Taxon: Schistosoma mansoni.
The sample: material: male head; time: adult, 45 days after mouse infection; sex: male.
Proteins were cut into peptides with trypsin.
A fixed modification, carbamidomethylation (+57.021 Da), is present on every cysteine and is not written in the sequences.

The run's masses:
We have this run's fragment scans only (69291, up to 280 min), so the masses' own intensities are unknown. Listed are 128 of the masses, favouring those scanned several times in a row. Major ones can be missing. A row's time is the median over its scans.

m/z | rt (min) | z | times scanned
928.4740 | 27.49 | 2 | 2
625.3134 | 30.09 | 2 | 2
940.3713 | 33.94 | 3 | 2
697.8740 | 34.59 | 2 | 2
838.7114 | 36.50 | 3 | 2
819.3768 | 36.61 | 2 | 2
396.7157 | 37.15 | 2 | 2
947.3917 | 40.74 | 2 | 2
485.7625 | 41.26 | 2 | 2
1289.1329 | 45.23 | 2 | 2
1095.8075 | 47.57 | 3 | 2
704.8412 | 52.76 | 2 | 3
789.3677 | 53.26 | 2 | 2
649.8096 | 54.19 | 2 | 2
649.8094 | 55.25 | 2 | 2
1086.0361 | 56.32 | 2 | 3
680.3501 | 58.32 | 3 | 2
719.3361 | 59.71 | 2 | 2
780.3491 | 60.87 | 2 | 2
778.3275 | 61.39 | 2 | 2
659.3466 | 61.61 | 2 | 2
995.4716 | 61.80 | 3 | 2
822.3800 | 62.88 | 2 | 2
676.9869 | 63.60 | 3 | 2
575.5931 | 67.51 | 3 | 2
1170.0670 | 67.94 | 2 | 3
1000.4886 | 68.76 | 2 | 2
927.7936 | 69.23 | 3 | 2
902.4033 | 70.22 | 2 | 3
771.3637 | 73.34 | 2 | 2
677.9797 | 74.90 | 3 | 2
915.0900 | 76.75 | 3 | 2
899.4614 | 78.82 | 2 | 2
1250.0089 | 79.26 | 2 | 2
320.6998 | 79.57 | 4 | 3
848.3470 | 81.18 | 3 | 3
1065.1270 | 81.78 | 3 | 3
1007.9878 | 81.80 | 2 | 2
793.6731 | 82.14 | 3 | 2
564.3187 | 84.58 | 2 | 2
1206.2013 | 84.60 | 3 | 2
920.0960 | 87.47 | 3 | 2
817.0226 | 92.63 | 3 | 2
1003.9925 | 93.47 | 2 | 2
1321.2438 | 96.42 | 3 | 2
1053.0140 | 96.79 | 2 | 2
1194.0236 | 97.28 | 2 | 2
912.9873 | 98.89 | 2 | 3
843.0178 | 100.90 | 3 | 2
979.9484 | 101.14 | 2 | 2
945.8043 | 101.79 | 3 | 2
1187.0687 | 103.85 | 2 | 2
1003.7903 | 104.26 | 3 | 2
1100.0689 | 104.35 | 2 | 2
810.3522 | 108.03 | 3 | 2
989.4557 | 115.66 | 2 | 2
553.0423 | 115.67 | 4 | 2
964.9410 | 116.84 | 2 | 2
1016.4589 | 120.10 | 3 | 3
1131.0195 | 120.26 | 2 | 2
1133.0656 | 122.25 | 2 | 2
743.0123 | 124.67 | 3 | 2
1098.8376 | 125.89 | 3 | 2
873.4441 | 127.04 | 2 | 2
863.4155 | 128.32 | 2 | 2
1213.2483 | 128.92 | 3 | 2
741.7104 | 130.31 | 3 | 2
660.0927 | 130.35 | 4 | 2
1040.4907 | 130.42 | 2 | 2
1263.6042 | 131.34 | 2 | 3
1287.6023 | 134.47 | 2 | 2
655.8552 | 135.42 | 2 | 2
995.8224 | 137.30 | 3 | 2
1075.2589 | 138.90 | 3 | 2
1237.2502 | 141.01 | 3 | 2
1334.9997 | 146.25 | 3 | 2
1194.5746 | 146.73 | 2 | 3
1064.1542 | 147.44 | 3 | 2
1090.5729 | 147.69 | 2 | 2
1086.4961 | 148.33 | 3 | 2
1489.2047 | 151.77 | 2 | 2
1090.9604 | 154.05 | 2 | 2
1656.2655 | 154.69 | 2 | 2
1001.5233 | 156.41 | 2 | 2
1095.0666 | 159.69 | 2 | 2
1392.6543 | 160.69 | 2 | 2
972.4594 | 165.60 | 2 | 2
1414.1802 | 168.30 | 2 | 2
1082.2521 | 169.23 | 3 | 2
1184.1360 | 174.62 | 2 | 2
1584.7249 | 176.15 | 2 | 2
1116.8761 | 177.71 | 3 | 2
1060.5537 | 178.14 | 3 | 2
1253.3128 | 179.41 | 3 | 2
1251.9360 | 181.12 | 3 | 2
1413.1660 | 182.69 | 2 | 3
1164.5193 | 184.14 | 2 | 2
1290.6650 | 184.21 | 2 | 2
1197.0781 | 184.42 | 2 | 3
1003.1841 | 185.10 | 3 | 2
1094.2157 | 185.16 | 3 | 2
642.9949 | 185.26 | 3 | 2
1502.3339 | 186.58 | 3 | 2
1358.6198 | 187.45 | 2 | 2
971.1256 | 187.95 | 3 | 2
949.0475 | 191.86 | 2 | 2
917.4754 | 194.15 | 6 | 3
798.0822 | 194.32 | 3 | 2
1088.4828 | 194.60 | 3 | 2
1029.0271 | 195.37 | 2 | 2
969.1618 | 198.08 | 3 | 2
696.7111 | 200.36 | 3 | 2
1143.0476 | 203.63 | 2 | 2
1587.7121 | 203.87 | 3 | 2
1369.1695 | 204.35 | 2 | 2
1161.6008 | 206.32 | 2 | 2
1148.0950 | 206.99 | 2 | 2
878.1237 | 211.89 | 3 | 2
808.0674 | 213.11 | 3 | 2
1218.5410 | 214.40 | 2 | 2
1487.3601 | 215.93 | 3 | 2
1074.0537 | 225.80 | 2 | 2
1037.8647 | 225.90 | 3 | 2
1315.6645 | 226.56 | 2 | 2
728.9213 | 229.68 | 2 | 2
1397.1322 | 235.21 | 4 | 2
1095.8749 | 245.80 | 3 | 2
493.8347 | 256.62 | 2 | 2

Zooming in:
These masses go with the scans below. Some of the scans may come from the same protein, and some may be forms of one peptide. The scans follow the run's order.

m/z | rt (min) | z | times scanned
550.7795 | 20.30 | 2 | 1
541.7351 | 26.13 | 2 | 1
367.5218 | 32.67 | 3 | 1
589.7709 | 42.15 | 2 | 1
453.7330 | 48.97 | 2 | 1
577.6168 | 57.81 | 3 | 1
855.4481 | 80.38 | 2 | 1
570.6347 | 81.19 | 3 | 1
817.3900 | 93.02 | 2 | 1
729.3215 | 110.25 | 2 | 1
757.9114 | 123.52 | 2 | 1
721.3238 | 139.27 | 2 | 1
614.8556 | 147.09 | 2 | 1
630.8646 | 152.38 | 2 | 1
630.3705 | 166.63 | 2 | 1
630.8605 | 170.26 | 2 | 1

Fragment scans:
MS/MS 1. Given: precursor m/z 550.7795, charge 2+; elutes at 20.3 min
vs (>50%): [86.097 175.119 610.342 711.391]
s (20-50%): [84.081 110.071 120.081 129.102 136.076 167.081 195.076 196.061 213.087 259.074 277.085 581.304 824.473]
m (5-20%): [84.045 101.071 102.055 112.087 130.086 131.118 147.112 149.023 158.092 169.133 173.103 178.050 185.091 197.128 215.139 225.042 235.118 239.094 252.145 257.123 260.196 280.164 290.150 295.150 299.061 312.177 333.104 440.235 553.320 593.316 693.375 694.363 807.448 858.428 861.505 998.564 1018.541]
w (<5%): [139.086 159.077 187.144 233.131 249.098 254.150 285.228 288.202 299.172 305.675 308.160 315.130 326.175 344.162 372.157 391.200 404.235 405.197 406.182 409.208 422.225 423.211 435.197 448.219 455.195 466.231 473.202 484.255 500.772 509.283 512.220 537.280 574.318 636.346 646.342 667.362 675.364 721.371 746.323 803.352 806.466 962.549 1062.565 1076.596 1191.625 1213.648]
Marked peaks: 86.097 [L/I immonium], 711.391 [y6], 610.342 [y5], 175.119 [y1], 259.074 [b2-H2O], 824.473 [y7], 110.071 [H immonium], 213.087 [b2-CH4SO], 277.085 [b2], 101.071 [Q immonium], 440.235 [y3], 312.177 [y2], 102.055 [a1], 84.045 [E-H2O immonium], 693.375 [y6-H2O], 553.320 [y4], 295.150 [y2-NH3], 158.092 [y1-NH3], 215.139 [int LT], 694.363 [y6-NH3], 112.087 [R-NH3 immonium], 807.448 [y7-NH3], 593.316 [y5-NH3], 197.128 [int LT-H2O], 187.144 [int LT-CO], 372.157 [b3-H2O], 159.077 [int TG], 423.211 [y3-NH3], 305.675 [y5++], 473.202 [b4-H2O], 806.466 [y7-H2O], 299.172 [int GLQ], 422.225 [y3-H2O]
Matches:
1. EM(ox)LTGLQHR: secure, 99%

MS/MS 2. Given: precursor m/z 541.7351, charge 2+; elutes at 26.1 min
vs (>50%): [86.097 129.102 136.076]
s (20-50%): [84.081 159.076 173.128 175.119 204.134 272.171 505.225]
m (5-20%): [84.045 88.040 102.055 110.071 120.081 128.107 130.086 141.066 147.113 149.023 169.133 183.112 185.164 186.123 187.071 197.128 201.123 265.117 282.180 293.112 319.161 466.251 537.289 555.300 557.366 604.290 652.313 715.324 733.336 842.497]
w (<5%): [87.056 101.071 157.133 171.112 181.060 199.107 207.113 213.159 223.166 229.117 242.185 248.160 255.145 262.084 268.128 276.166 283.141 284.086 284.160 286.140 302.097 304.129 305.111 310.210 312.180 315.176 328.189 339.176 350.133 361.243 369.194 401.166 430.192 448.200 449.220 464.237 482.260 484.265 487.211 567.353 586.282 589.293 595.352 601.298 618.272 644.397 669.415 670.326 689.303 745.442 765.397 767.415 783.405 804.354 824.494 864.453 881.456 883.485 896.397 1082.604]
Marked peaks: 136.076 [Y immonium], 129.102 [y1-H2O], 84.081 [K-NH3 immonium], 159.076 [a2], 204.134 [y2], 505.225 [y5], 604.290 [y6], 319.161 [y3], 147.113 [y1], 187.071 [b2], 130.086 [y1-NH3], 733.336 [y7], 102.055 [E immonium], 84.045 [E-H2O immonium], 715.324 [y7-H2O], 88.040 [a1], 186.123 [y2-H2O], 350.133 [b3], 286.140 [int EVG], 302.097 [int GED], 430.192 [y4-H2O], 268.128 [int EVG-H2O], 896.397 [y8], 487.211 [y5-H2O], 401.166 [int VGED], 448.200 [y4], 586.282 [y6-H2O], 284.086 [int GED-H2O]
Matches:
1. DAYEVGEDGK: secure, 99%

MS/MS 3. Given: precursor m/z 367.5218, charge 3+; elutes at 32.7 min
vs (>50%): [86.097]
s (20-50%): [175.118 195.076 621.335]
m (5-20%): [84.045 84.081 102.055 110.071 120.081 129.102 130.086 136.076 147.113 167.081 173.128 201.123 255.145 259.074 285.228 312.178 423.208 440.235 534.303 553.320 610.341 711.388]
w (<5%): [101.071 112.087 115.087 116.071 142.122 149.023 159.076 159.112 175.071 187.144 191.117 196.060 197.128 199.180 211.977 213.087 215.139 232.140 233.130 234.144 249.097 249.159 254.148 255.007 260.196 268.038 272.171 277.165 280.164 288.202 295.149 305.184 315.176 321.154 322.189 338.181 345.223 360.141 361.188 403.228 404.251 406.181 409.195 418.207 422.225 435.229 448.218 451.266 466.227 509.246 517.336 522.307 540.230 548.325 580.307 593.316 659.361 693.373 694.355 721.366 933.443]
The same neutral mass as scan 1, in a different charge state, but 12 min later. Recurring here: that scan's y1, y2, y3, y4, y5 and y6.
Marked peaks: 86.097 [L/I immonium], 175.118 [y1], 610.341 [y5], 84.045 [E-H2O immonium], 711.388 [y6], 440.235 [y3], 423.208 [y3-NH3], 110.071 [H immonium], 312.178 [y2], 102.055 [a1], 259.074 [b2-H2O], 553.320 [y4], 187.144 [int LT-CO], 101.071 [Q immonium], 112.087 [R-NH3 immonium], 215.139 [int LT], 159.076 [int TG], 197.128 [int LT-H2O], 693.373 [y6-H2O], 213.087 [b2-CH4SO], 593.316 [y5-NH3], 277.165 [y4++], 295.149 [y2-NH3], 694.355 [y6-NH3], 422.225 [y3-H2O]
Matches:
1. EM(ox)LTGLQHR: secure, 99%

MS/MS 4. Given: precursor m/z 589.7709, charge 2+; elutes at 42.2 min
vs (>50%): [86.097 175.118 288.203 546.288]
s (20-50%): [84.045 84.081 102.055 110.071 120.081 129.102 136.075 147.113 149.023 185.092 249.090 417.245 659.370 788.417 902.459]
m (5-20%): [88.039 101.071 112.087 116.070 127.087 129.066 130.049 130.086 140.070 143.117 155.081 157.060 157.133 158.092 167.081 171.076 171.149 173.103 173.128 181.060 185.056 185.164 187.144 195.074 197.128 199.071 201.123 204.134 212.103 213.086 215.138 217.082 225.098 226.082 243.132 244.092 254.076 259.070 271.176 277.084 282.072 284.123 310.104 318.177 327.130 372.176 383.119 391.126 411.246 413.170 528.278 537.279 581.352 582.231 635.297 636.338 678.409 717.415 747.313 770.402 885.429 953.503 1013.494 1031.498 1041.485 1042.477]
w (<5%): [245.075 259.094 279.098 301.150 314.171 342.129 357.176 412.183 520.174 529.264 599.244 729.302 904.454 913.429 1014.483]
Marked peaks: 86.097 [L/I immonium], 288.203 [y2], 175.118 [y1], 546.288 [y4], 902.459 [y7], 659.370 [y5], 102.055 [E immonium], 84.045 [E-H2O immonium], 788.417 [y6], 249.090 [a2], 417.245 [y3], 213.086 [b2-CH4SO], 277.084 [b2], 770.402 [y6-H2O], 885.429 [y7-NH3], 158.092 [y1-NH3], 271.176 [y2-NH3], 1031.498 [y8], 528.278 [y4-H2O], 391.126 [b3], 327.130 [b3-CH4SO], 1013.494 [y8-H2O], 372.176 [int EIE], 112.087 [R-NH3 immonium], 357.176 [int NEI], 529.264 [y4-NH3], 520.174 [b4]
Matches:
1. M(ox)ENEIEEIR: secure, 99%

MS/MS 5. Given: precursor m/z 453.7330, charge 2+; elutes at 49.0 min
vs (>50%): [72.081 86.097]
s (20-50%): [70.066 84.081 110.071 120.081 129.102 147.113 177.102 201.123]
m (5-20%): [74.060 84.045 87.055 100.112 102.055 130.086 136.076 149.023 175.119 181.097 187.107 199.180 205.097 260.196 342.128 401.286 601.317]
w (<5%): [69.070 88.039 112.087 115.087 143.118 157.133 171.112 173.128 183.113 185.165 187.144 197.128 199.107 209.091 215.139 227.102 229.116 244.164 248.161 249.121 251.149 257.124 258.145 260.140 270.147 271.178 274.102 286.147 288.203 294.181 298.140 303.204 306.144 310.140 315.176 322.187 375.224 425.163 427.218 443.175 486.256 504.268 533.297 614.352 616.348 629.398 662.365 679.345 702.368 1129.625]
Marked peaks: 86.097 [L/I immonium], 70.066 [P immonium], 120.081 [F immonium], 129.102 [y1-H2O], 84.081 [K-NH3 immonium], 177.102 [a2], 147.113 [y1], 201.123 [int DI-CO], 130.086 [y1-NH3], 84.045 [E-H2O immonium], 342.128 [int PED], 260.196 [y2], 74.060 [T immonium], 601.317 [y5], 102.055 [E immonium], 205.097 [b2], 181.097 [int TP-H2O], 229.116 [int DI], 88.039 [D immonium], 171.112 [int TP-CO], 199.107 [int TP], 227.102 [int PE], 443.175 [int TPED], 375.224 [y3], 209.091 [int PE-H2O], 249.121 [int FT], 504.268 [y4], 702.368 [y6], 306.144 [b3], 486.256 [y4-H2O]
Matches:
1. GFTPEDIK: secure, 99%

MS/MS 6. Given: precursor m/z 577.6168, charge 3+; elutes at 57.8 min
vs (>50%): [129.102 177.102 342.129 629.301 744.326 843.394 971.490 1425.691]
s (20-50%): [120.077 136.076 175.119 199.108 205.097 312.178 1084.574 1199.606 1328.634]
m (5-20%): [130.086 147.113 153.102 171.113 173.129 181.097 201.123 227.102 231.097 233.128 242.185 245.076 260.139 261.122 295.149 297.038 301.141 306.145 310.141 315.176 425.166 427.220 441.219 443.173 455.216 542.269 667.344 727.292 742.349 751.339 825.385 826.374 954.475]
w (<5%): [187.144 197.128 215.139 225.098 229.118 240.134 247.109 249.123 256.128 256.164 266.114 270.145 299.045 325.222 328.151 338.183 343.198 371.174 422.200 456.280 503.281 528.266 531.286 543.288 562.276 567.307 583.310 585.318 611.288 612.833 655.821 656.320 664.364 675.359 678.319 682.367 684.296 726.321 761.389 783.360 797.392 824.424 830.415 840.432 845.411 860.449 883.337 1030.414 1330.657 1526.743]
Compared with scan 5, the neutral mass is about 824.38 Da heavier. Recurring here: scan 5's b2 and b3. Shifted by that mass: scan 5's y1 to 971.490 (y8 here), y2 to 1084.574 (y9 here), y3 to 1199.606 (y10 here), y4 to 1328.634 (y11 here), y5 to 1425.691 (y12 here).
Marked peaks: 744.326 [y6], 843.394 [y7], 177.102 [a2], 971.490 [y8], 342.129 [int PED], 629.301 [y5], 1425.691 [y12], 312.178 [y2], 175.119 [y1], 205.097 [b2], 1084.574 [y9], 1199.606 [y10], 1328.634 [y11], 199.108 [int TP], 227.102 [int PE], 201.123 [int DI-CO], 455.216 [int PEDI], 306.145 [b3], 441.219 [y3], 181.097 [int TP-H2O], 542.269 [y4], 171.113 [int TP-CO], 245.076 [int ED], 825.385 [y7-H2O], 295.149 [y2-NH3], 231.097 [int TE], 310.141 [int TPE-H2O], 826.374 [y7-NH3], 242.185 [int IK], 583.310 [int PEDIK], 726.321 [y6-H2O], 611.288 [y5-H2O], 1526.743 [y13], 456.280 [int DIKV], 229.118 [int DI], 249.123 [int FT], 655.821 [y11-H2O++], 422.200 [y7++], 343.198 [int KVD], 328.151 [int TPE]
Matches:
1. GFTPEDIKVDSTEHR: secure, 99%

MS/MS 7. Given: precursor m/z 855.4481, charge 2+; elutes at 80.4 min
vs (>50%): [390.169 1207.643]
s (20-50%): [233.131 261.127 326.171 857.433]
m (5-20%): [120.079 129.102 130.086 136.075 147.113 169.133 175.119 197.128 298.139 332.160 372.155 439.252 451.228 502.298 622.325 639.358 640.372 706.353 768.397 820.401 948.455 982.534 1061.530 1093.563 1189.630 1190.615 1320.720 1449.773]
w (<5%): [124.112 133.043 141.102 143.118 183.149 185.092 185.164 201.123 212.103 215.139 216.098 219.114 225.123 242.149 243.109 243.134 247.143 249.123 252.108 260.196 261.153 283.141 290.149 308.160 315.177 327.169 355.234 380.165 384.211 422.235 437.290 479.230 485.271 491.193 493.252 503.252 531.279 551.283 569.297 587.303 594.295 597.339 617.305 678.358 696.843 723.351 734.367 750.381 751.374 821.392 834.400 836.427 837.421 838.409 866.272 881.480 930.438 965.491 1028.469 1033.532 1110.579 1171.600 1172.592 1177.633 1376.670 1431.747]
Marked peaks: 1207.643 [y10], 390.169 [b3], 233.131 [a2], 261.127 [b2], 326.171 [b3-CH4SO], 982.534 [y8], 639.358 [y5], 768.397 [y6], 197.128 [b2-CH4SO], 129.102 [y1-H2O], 147.113 [y1], 439.252 [b4-CH4SO], 706.353 [int PQTIEH], 1320.720 [y11], 1190.615 [y10-NH3], 1449.773 [y12], 502.298 [y4], 372.155 [b3-H2O], 130.086 [y1-NH3], 622.325 [y5-NH3], 1189.630 [y10-H2O], 1093.563 [y9-NH3], 260.196 [y2], 243.134 [int IE], 881.480 [y7], 503.252 [b4], 750.381 [y6-H2O], 215.139 [int TI], 1110.579 [y9], 242.149 [int QL], 493.252 [int HNQL], 751.374 [y6-NH3], 252.108 [int HN], 243.109 [int NQ], 1431.747 [y12-H2O], 225.123 [int IE-H2O], 380.165 [int HNQ], 485.271 [y4-NH3]
Matches:
1. M(ox)IELPQTIEHNQLK: secure, 99%

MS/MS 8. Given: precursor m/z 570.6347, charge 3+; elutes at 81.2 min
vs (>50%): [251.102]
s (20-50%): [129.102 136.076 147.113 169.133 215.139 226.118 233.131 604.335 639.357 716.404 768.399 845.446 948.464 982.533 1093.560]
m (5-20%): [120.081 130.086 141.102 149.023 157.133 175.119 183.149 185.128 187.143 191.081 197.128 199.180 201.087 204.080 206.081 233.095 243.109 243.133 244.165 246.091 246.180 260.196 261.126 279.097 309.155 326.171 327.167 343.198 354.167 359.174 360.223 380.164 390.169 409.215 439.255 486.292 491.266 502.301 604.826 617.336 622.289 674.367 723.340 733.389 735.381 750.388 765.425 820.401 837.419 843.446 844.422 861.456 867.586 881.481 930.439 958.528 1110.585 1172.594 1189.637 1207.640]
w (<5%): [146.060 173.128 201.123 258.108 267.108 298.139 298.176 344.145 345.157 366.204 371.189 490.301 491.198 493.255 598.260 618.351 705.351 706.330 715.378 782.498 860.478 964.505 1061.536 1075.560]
The same neutral mass as scan 7, at another charge. The peaks in common include scan 7's y2, y4, y5, y6, y7, y8, y9 and y10.
Marked peaks: 233.131 [a2], 129.102 [y1-H2O], 982.533 [y8], 639.357 [y5], 147.113 [y1], 768.399 [y6], 1093.560 [y9-NH3], 390.169 [b3], 197.128 [b2-CH4SO], 326.171 [b3-CH4SO], 439.255 [b4-CH4SO], 130.086 [y1-NH3], 1189.637 [y10-H2O], 881.481 [y7], 261.126 [b2], 502.301 [y4], 260.196 [y2], 1207.640 [y10], 309.155 [int PQT-H2O], 750.388 [y6-H2O], 327.167 [int PQT], 343.198 [int QTI], 1110.585 [y9], 493.255 [int HNQL]
Matches:
1. M(ox)IELPQTIEHNQLK: secure, 99%

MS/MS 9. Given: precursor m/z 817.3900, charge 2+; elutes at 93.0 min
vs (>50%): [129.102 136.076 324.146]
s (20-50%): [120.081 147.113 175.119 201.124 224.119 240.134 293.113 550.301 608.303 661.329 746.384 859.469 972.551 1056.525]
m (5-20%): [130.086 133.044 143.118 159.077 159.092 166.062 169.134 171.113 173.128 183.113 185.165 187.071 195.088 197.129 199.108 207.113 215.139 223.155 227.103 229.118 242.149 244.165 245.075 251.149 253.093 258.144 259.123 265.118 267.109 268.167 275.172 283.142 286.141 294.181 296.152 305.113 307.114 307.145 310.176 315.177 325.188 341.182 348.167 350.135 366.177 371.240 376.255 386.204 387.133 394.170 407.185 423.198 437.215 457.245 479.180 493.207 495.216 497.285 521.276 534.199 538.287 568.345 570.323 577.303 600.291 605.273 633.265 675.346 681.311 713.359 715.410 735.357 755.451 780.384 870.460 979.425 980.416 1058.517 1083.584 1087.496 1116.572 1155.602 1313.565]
Against scan 2, the neutral mass is about 551.31 Da heavier. Shared peaks include that scan's b2, b3 and y1. Shifted by that mass: that scan's y2 to 755.451 (y6 here), y5 to 1056.525 (y9 here), y6 to 1155.602 (y10 here).
Marked peaks: 136.076 [Y immonium], 129.102 [y1-H2O], 120.081 [F immonium], 147.113 [y1], 1056.525 [y9], 130.086 [y1-NH3], 350.135 [b3], 187.071 [b2], 159.077 [a2], 286.141 [int EVG], 294.181 [y2], 570.323 [y4], 457.245 [y3], 479.180 [b4], 1155.602 [y10], 755.451 [y6]
Matches:
1. DAYEVGEDGKLYFK: secure, 99%

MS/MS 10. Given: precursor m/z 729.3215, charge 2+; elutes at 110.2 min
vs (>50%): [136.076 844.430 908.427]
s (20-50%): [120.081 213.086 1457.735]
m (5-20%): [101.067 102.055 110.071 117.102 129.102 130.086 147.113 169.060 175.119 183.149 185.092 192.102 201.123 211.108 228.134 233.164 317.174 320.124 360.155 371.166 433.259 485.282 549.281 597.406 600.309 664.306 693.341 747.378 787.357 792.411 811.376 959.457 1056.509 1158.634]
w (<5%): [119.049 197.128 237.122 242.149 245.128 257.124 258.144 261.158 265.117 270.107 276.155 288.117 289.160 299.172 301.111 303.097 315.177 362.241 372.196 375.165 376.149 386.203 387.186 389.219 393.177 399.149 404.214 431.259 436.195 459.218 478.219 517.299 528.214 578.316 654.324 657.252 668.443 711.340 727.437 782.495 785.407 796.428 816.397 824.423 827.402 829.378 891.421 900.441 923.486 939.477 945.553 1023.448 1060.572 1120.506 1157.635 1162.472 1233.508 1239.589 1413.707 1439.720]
Marked peaks: 136.076 [Y immonium], 844.430 [y7-CH4SO], 908.427 [y7], 120.081 [F immonium], 175.119 [y1], 1056.509 [y9-CH4SO], 664.306 [y5], 485.282 [y4-CH4SO], 811.376 [y6], 549.281 [y4], 320.124 [b3-H2O], 600.309 [y5-CH4SO], 747.378 [y6-CH4SO], 959.457 [y8-CH4SO], 360.155 [int DPF], 376.149 [int YPD], 1120.506 [y9], 372.196 [y3-CH4SO], 436.195 [y3], 1023.448 [y8], 289.160 [y2]
Matches:
1. SSYPDPFDLM(ox)NR: secure, 99%
Likely interfering peptide: GQLPDYNAPVILR/2 at m/z 728.40, with 299.172 [b3], 597.406 [y5], 668.443 [y6], 945.553 [y8], 1060.572 [y9], 1157.635 [y10]

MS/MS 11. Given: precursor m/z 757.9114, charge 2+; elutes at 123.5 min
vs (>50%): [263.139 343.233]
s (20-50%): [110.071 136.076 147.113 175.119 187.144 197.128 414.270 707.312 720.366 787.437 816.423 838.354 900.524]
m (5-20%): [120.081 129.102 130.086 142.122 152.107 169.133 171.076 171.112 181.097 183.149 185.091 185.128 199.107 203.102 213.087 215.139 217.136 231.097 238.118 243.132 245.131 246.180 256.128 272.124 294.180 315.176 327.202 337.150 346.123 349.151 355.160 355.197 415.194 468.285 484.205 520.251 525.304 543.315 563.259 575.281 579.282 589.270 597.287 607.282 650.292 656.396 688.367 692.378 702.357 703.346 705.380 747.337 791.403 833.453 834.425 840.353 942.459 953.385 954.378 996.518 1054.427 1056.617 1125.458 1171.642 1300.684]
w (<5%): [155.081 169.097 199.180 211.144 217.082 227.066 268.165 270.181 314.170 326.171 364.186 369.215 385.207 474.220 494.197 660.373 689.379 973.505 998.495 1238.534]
Marked peaks: 343.233 [y3], 414.270 [y4], 900.524 [y8], 197.128 [b2-H2O], 187.144 [a2], 147.113 [y1], 787.437 [y7], 129.102 [y1-H2O], 215.139 [b2], 656.396 [y6], 272.124 [int DGV], 525.304 [y5-H2O], 130.086 [y1-NH3], 543.315 [y5], 1300.684 [y12], 346.123 [int TED], 1171.642 [y11], 597.287 [b6-H2O], 246.180 [y2], 1056.617 [y10], 385.207 [int DGVL], 326.171 [b3-H2O], 270.181 [int GVL], 314.170 [int LEA], 268.165 [int APV]
Matches:
1. LTEDGVLMLEAPVK: secure, 99%

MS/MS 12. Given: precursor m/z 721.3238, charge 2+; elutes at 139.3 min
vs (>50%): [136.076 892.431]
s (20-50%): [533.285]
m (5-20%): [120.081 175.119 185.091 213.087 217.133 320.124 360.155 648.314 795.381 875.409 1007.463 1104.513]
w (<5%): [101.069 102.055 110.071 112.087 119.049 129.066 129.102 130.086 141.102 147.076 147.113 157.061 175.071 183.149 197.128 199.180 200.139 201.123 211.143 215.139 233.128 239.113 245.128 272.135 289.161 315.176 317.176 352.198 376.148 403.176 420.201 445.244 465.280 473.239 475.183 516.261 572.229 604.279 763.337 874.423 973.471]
Against scan 10, the neutral mass is about 16.00 Da lighter. Shared peaks include scan 10's y1 and y2. Moved by the same mass: that scan's y3 to 420.201, y4 to 533.285, y5 to 648.314, y6 to 795.381, y7 to 892.431.
Marked peaks: 892.431 [y7], 136.076 [Y immonium], 533.285 [y4], 1104.513 [y9], 648.314 [y5], 795.381 [y6], 213.087 [int PD], 185.091 [int PD-CO], 360.155 [int DPF], 1007.463 [y8], 175.119 [y1], 217.133 [int PF-CO], 120.081 [F immonium], 875.409 [y7-NH3], 320.124 [b3-H2O], 420.201 [y3], 245.128 [int PF], 473.239 [int PFDL], 272.135 [y2-NH3], 175.071 [b2], 376.148 [int YPD], 147.076 [a2], 289.161 [y2], 157.061 [b2-H2O], 475.183 [int DPFD], 403.176 [y3-NH3], 516.261 [y4-NH3], 604.279 [int PFDLM], 874.423 [y7-H2O], 112.087 [R-NH3 immonium]
Matches:
1. SSYPDPFDLMNR: secure, 99%

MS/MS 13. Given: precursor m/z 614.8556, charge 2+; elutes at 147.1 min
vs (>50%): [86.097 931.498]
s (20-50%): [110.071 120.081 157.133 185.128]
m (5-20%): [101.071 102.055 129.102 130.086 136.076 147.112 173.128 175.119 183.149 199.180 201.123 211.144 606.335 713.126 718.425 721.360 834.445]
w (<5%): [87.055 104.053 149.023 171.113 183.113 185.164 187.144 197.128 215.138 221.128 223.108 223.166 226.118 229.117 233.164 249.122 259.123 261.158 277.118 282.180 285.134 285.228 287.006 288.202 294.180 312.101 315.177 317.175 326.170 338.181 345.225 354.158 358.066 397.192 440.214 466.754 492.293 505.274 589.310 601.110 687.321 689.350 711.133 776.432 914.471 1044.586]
Marked peaks: 86.097 [L/I immonium], 931.498 [y8], 120.081 [F immonium], 157.133 [a2], 185.128 [b2], 721.360 [y6], 175.119 [y1], 183.149 [int LP-CO], 834.445 [y7], 606.335 [y5], 201.123 [int LD-CO], 211.144 [int LP], 229.117 [int LD], 326.170 [int PLD], 87.055 [N immonium], 288.202 [y2], 492.293 [y4], 171.113 [int GL], 589.310 [y5-NH3], 345.225 [y3], 914.471 [y8-NH3], 1044.586 [y9], 440.214 [int PLDN]
Matches:
1. ALLPLDNFGLR: secure, 99%

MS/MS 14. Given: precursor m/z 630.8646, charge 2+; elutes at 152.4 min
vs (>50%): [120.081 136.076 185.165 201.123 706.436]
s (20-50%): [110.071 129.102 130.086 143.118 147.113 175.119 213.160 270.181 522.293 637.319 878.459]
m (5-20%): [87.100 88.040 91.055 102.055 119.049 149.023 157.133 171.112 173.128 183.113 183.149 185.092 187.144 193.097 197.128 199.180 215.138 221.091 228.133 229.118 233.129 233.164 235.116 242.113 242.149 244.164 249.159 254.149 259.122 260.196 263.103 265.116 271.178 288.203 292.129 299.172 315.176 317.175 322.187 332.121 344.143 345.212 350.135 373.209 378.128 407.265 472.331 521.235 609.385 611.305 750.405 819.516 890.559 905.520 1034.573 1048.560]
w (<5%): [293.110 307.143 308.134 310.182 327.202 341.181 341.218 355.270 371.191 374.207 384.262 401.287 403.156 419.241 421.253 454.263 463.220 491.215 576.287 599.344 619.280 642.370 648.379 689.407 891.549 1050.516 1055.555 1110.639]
Marked peaks: 120.081 [F immonium], 185.165 [a2], 129.102 [y1-H2O], 213.160 [b2], 270.181 [b3], 147.113 [y1], 878.459 [y8], 637.319 [y5], 130.086 [y1-NH3], 522.293 [y4], 407.265 [y3], 260.196 [y2], 750.405 [y6], 378.128 [int N(deam)DF], 242.149 [int IGA], 228.133 [int GIG], 1048.560 [y10], 88.040 [D immonium], 344.143 [int LN(deam)D], 299.172 [int GIGA], 491.215 [int LN(deam)DF], 341.218 [int LGIG]
Matches:
1. VLGIGALN(deam)DFLK: secure, 99%

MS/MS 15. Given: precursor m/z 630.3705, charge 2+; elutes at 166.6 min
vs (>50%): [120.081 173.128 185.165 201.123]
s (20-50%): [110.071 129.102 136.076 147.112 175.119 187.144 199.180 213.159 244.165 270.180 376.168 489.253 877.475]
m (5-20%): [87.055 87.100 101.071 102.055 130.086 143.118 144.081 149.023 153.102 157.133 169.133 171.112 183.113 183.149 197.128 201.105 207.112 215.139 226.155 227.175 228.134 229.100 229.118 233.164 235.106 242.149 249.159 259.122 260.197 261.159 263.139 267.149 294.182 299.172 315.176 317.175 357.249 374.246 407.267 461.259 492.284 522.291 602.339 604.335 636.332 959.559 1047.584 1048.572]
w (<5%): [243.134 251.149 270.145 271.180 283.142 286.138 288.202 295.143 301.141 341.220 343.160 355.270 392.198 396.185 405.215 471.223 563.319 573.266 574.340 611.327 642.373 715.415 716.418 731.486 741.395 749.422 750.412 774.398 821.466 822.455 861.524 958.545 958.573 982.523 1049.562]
Against scan 14, this peptide measures about 0.99 Da lighter. Recurring here: scan 14's b2, b3, y1, y2, y3 and y4. Moved by the same mass: scan 14's y5 to 636.332, y6 to 749.422, y8 to 877.475, y10 to 1047.584.
Marked peaks: 120.081 [F immonium], 185.165 [a2], 129.102 [y1-H2O], 213.159 [b2], 147.112 [y1], 270.180 [b3], 877.475 [y8], 130.086 [y1-NH3], 228.134 [int GIG], 522.291 [y4], 299.172 [int ALN], 242.149 [int IGA], 1047.584 [y10], 260.197 [y2], 407.267 [y3], 636.332 [y5], 87.055 [N immonium], 343.160 [int LND], 749.422 [y6], 341.220 [int LGIG], 982.523 [b10-H2O]
Matches:
1. VLGIGALNDFLK: secure, 99%

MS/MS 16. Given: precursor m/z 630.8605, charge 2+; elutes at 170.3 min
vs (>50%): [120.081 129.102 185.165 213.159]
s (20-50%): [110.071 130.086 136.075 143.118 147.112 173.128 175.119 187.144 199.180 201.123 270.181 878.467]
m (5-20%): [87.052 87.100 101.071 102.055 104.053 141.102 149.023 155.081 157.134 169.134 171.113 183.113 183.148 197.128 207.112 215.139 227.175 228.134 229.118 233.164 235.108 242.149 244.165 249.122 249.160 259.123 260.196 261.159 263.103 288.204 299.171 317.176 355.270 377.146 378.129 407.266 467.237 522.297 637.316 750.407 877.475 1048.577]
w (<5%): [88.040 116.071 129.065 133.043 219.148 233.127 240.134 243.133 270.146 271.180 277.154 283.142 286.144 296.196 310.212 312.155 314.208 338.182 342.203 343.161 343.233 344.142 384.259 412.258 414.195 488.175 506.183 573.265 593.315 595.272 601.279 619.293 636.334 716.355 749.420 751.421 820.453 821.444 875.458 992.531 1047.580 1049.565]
Same precursor as scan 14, but 18 min later. Shared peaks include scan 14's y1, y2, y3, y4, y5, y6, y8 and y10.
Marked peaks: 185.165 [a2], 120.081 [F immonium], 129.102 [y1-H2O], 213.159 [b2], 270.181 [b3], 878.467 [y8], 147.112 [y1], 130.086 [y1-NH3], 260.196 [y2], 407.266 [y3], 637.316 [y5], 522.297 [y4], 1048.577 [y10], 228.134 [int GIG], 242.149 [int IGA], 299.171 [int GIGA], 750.407 [y6], 378.129 [int N(deam)DF], 88.040 [D immonium], 821.444 [y7]
Matches:
1. VLGIGALN(deam)DFLK: secure, 98%

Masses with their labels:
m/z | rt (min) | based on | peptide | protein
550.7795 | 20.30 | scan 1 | EM(ox)LTGLQHR | Major egg antigen (A0A5K4F2D7)
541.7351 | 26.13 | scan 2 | DAYEVGEDGK | Major egg antigen (A0A5K4F2D7)
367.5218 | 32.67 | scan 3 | EM(ox)LTGLQHR | Major egg antigen (A0A5K4F2D7)
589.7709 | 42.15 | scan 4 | M(ox)ENEIEEIR | Major egg antigen (A0A5K4F2D7)
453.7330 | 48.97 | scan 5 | GFTPEDIK | Major egg antigen (A0A5K4F2D7)
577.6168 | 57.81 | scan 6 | GFTPEDIKVDSTEHR | Major egg antigen (A0A5K4F2D7)
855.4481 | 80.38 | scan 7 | M(ox)IELPQTIEHNQLK | Major egg antigen (A0A5K4F2D7)
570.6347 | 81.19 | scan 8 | M(ox)IELPQTIEHNQLK | Major egg antigen (A0A5K4F2D7)
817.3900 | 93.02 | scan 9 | DAYEVGEDGKLYFK | Major egg antigen (A0A5K4F2D7)
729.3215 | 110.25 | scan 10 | SSYPDPFDLM(ox)NR | Major egg antigen (A0A5K4F2D7)
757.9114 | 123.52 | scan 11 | LTEDGVLMLEAPVK | Major egg antigen (A0A5K4F2D7)
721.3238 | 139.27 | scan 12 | SSYPDPFDLMNR | Major egg antigen (A0A5K4F2D7)
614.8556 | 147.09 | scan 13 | ALLPLDNFGLR | Major egg antigen (A0A5K4F2D7)
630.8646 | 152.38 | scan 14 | VLGIGALN(deam)DFLK | Major egg antigen (A0A5K4F2D7)
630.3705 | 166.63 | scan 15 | VLGIGALNDFLK | Major egg antigen (A0A5K4F2D7)
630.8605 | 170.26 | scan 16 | VLGIGALN(deam)DFLK | Major egg antigen (A0A5K4F2D7)

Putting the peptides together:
- Scans 1, 2, 3, 4, 5, 6, 7, 8, 9, 10, 11, 12, 13, 14, 15 and 16: 11 peptides of Major egg antigen (A0A5K4F2D7). These scans cover residues 29-37, 83-114, 122-147, 154-168, 191-204 and 207-220 of its 364 residues.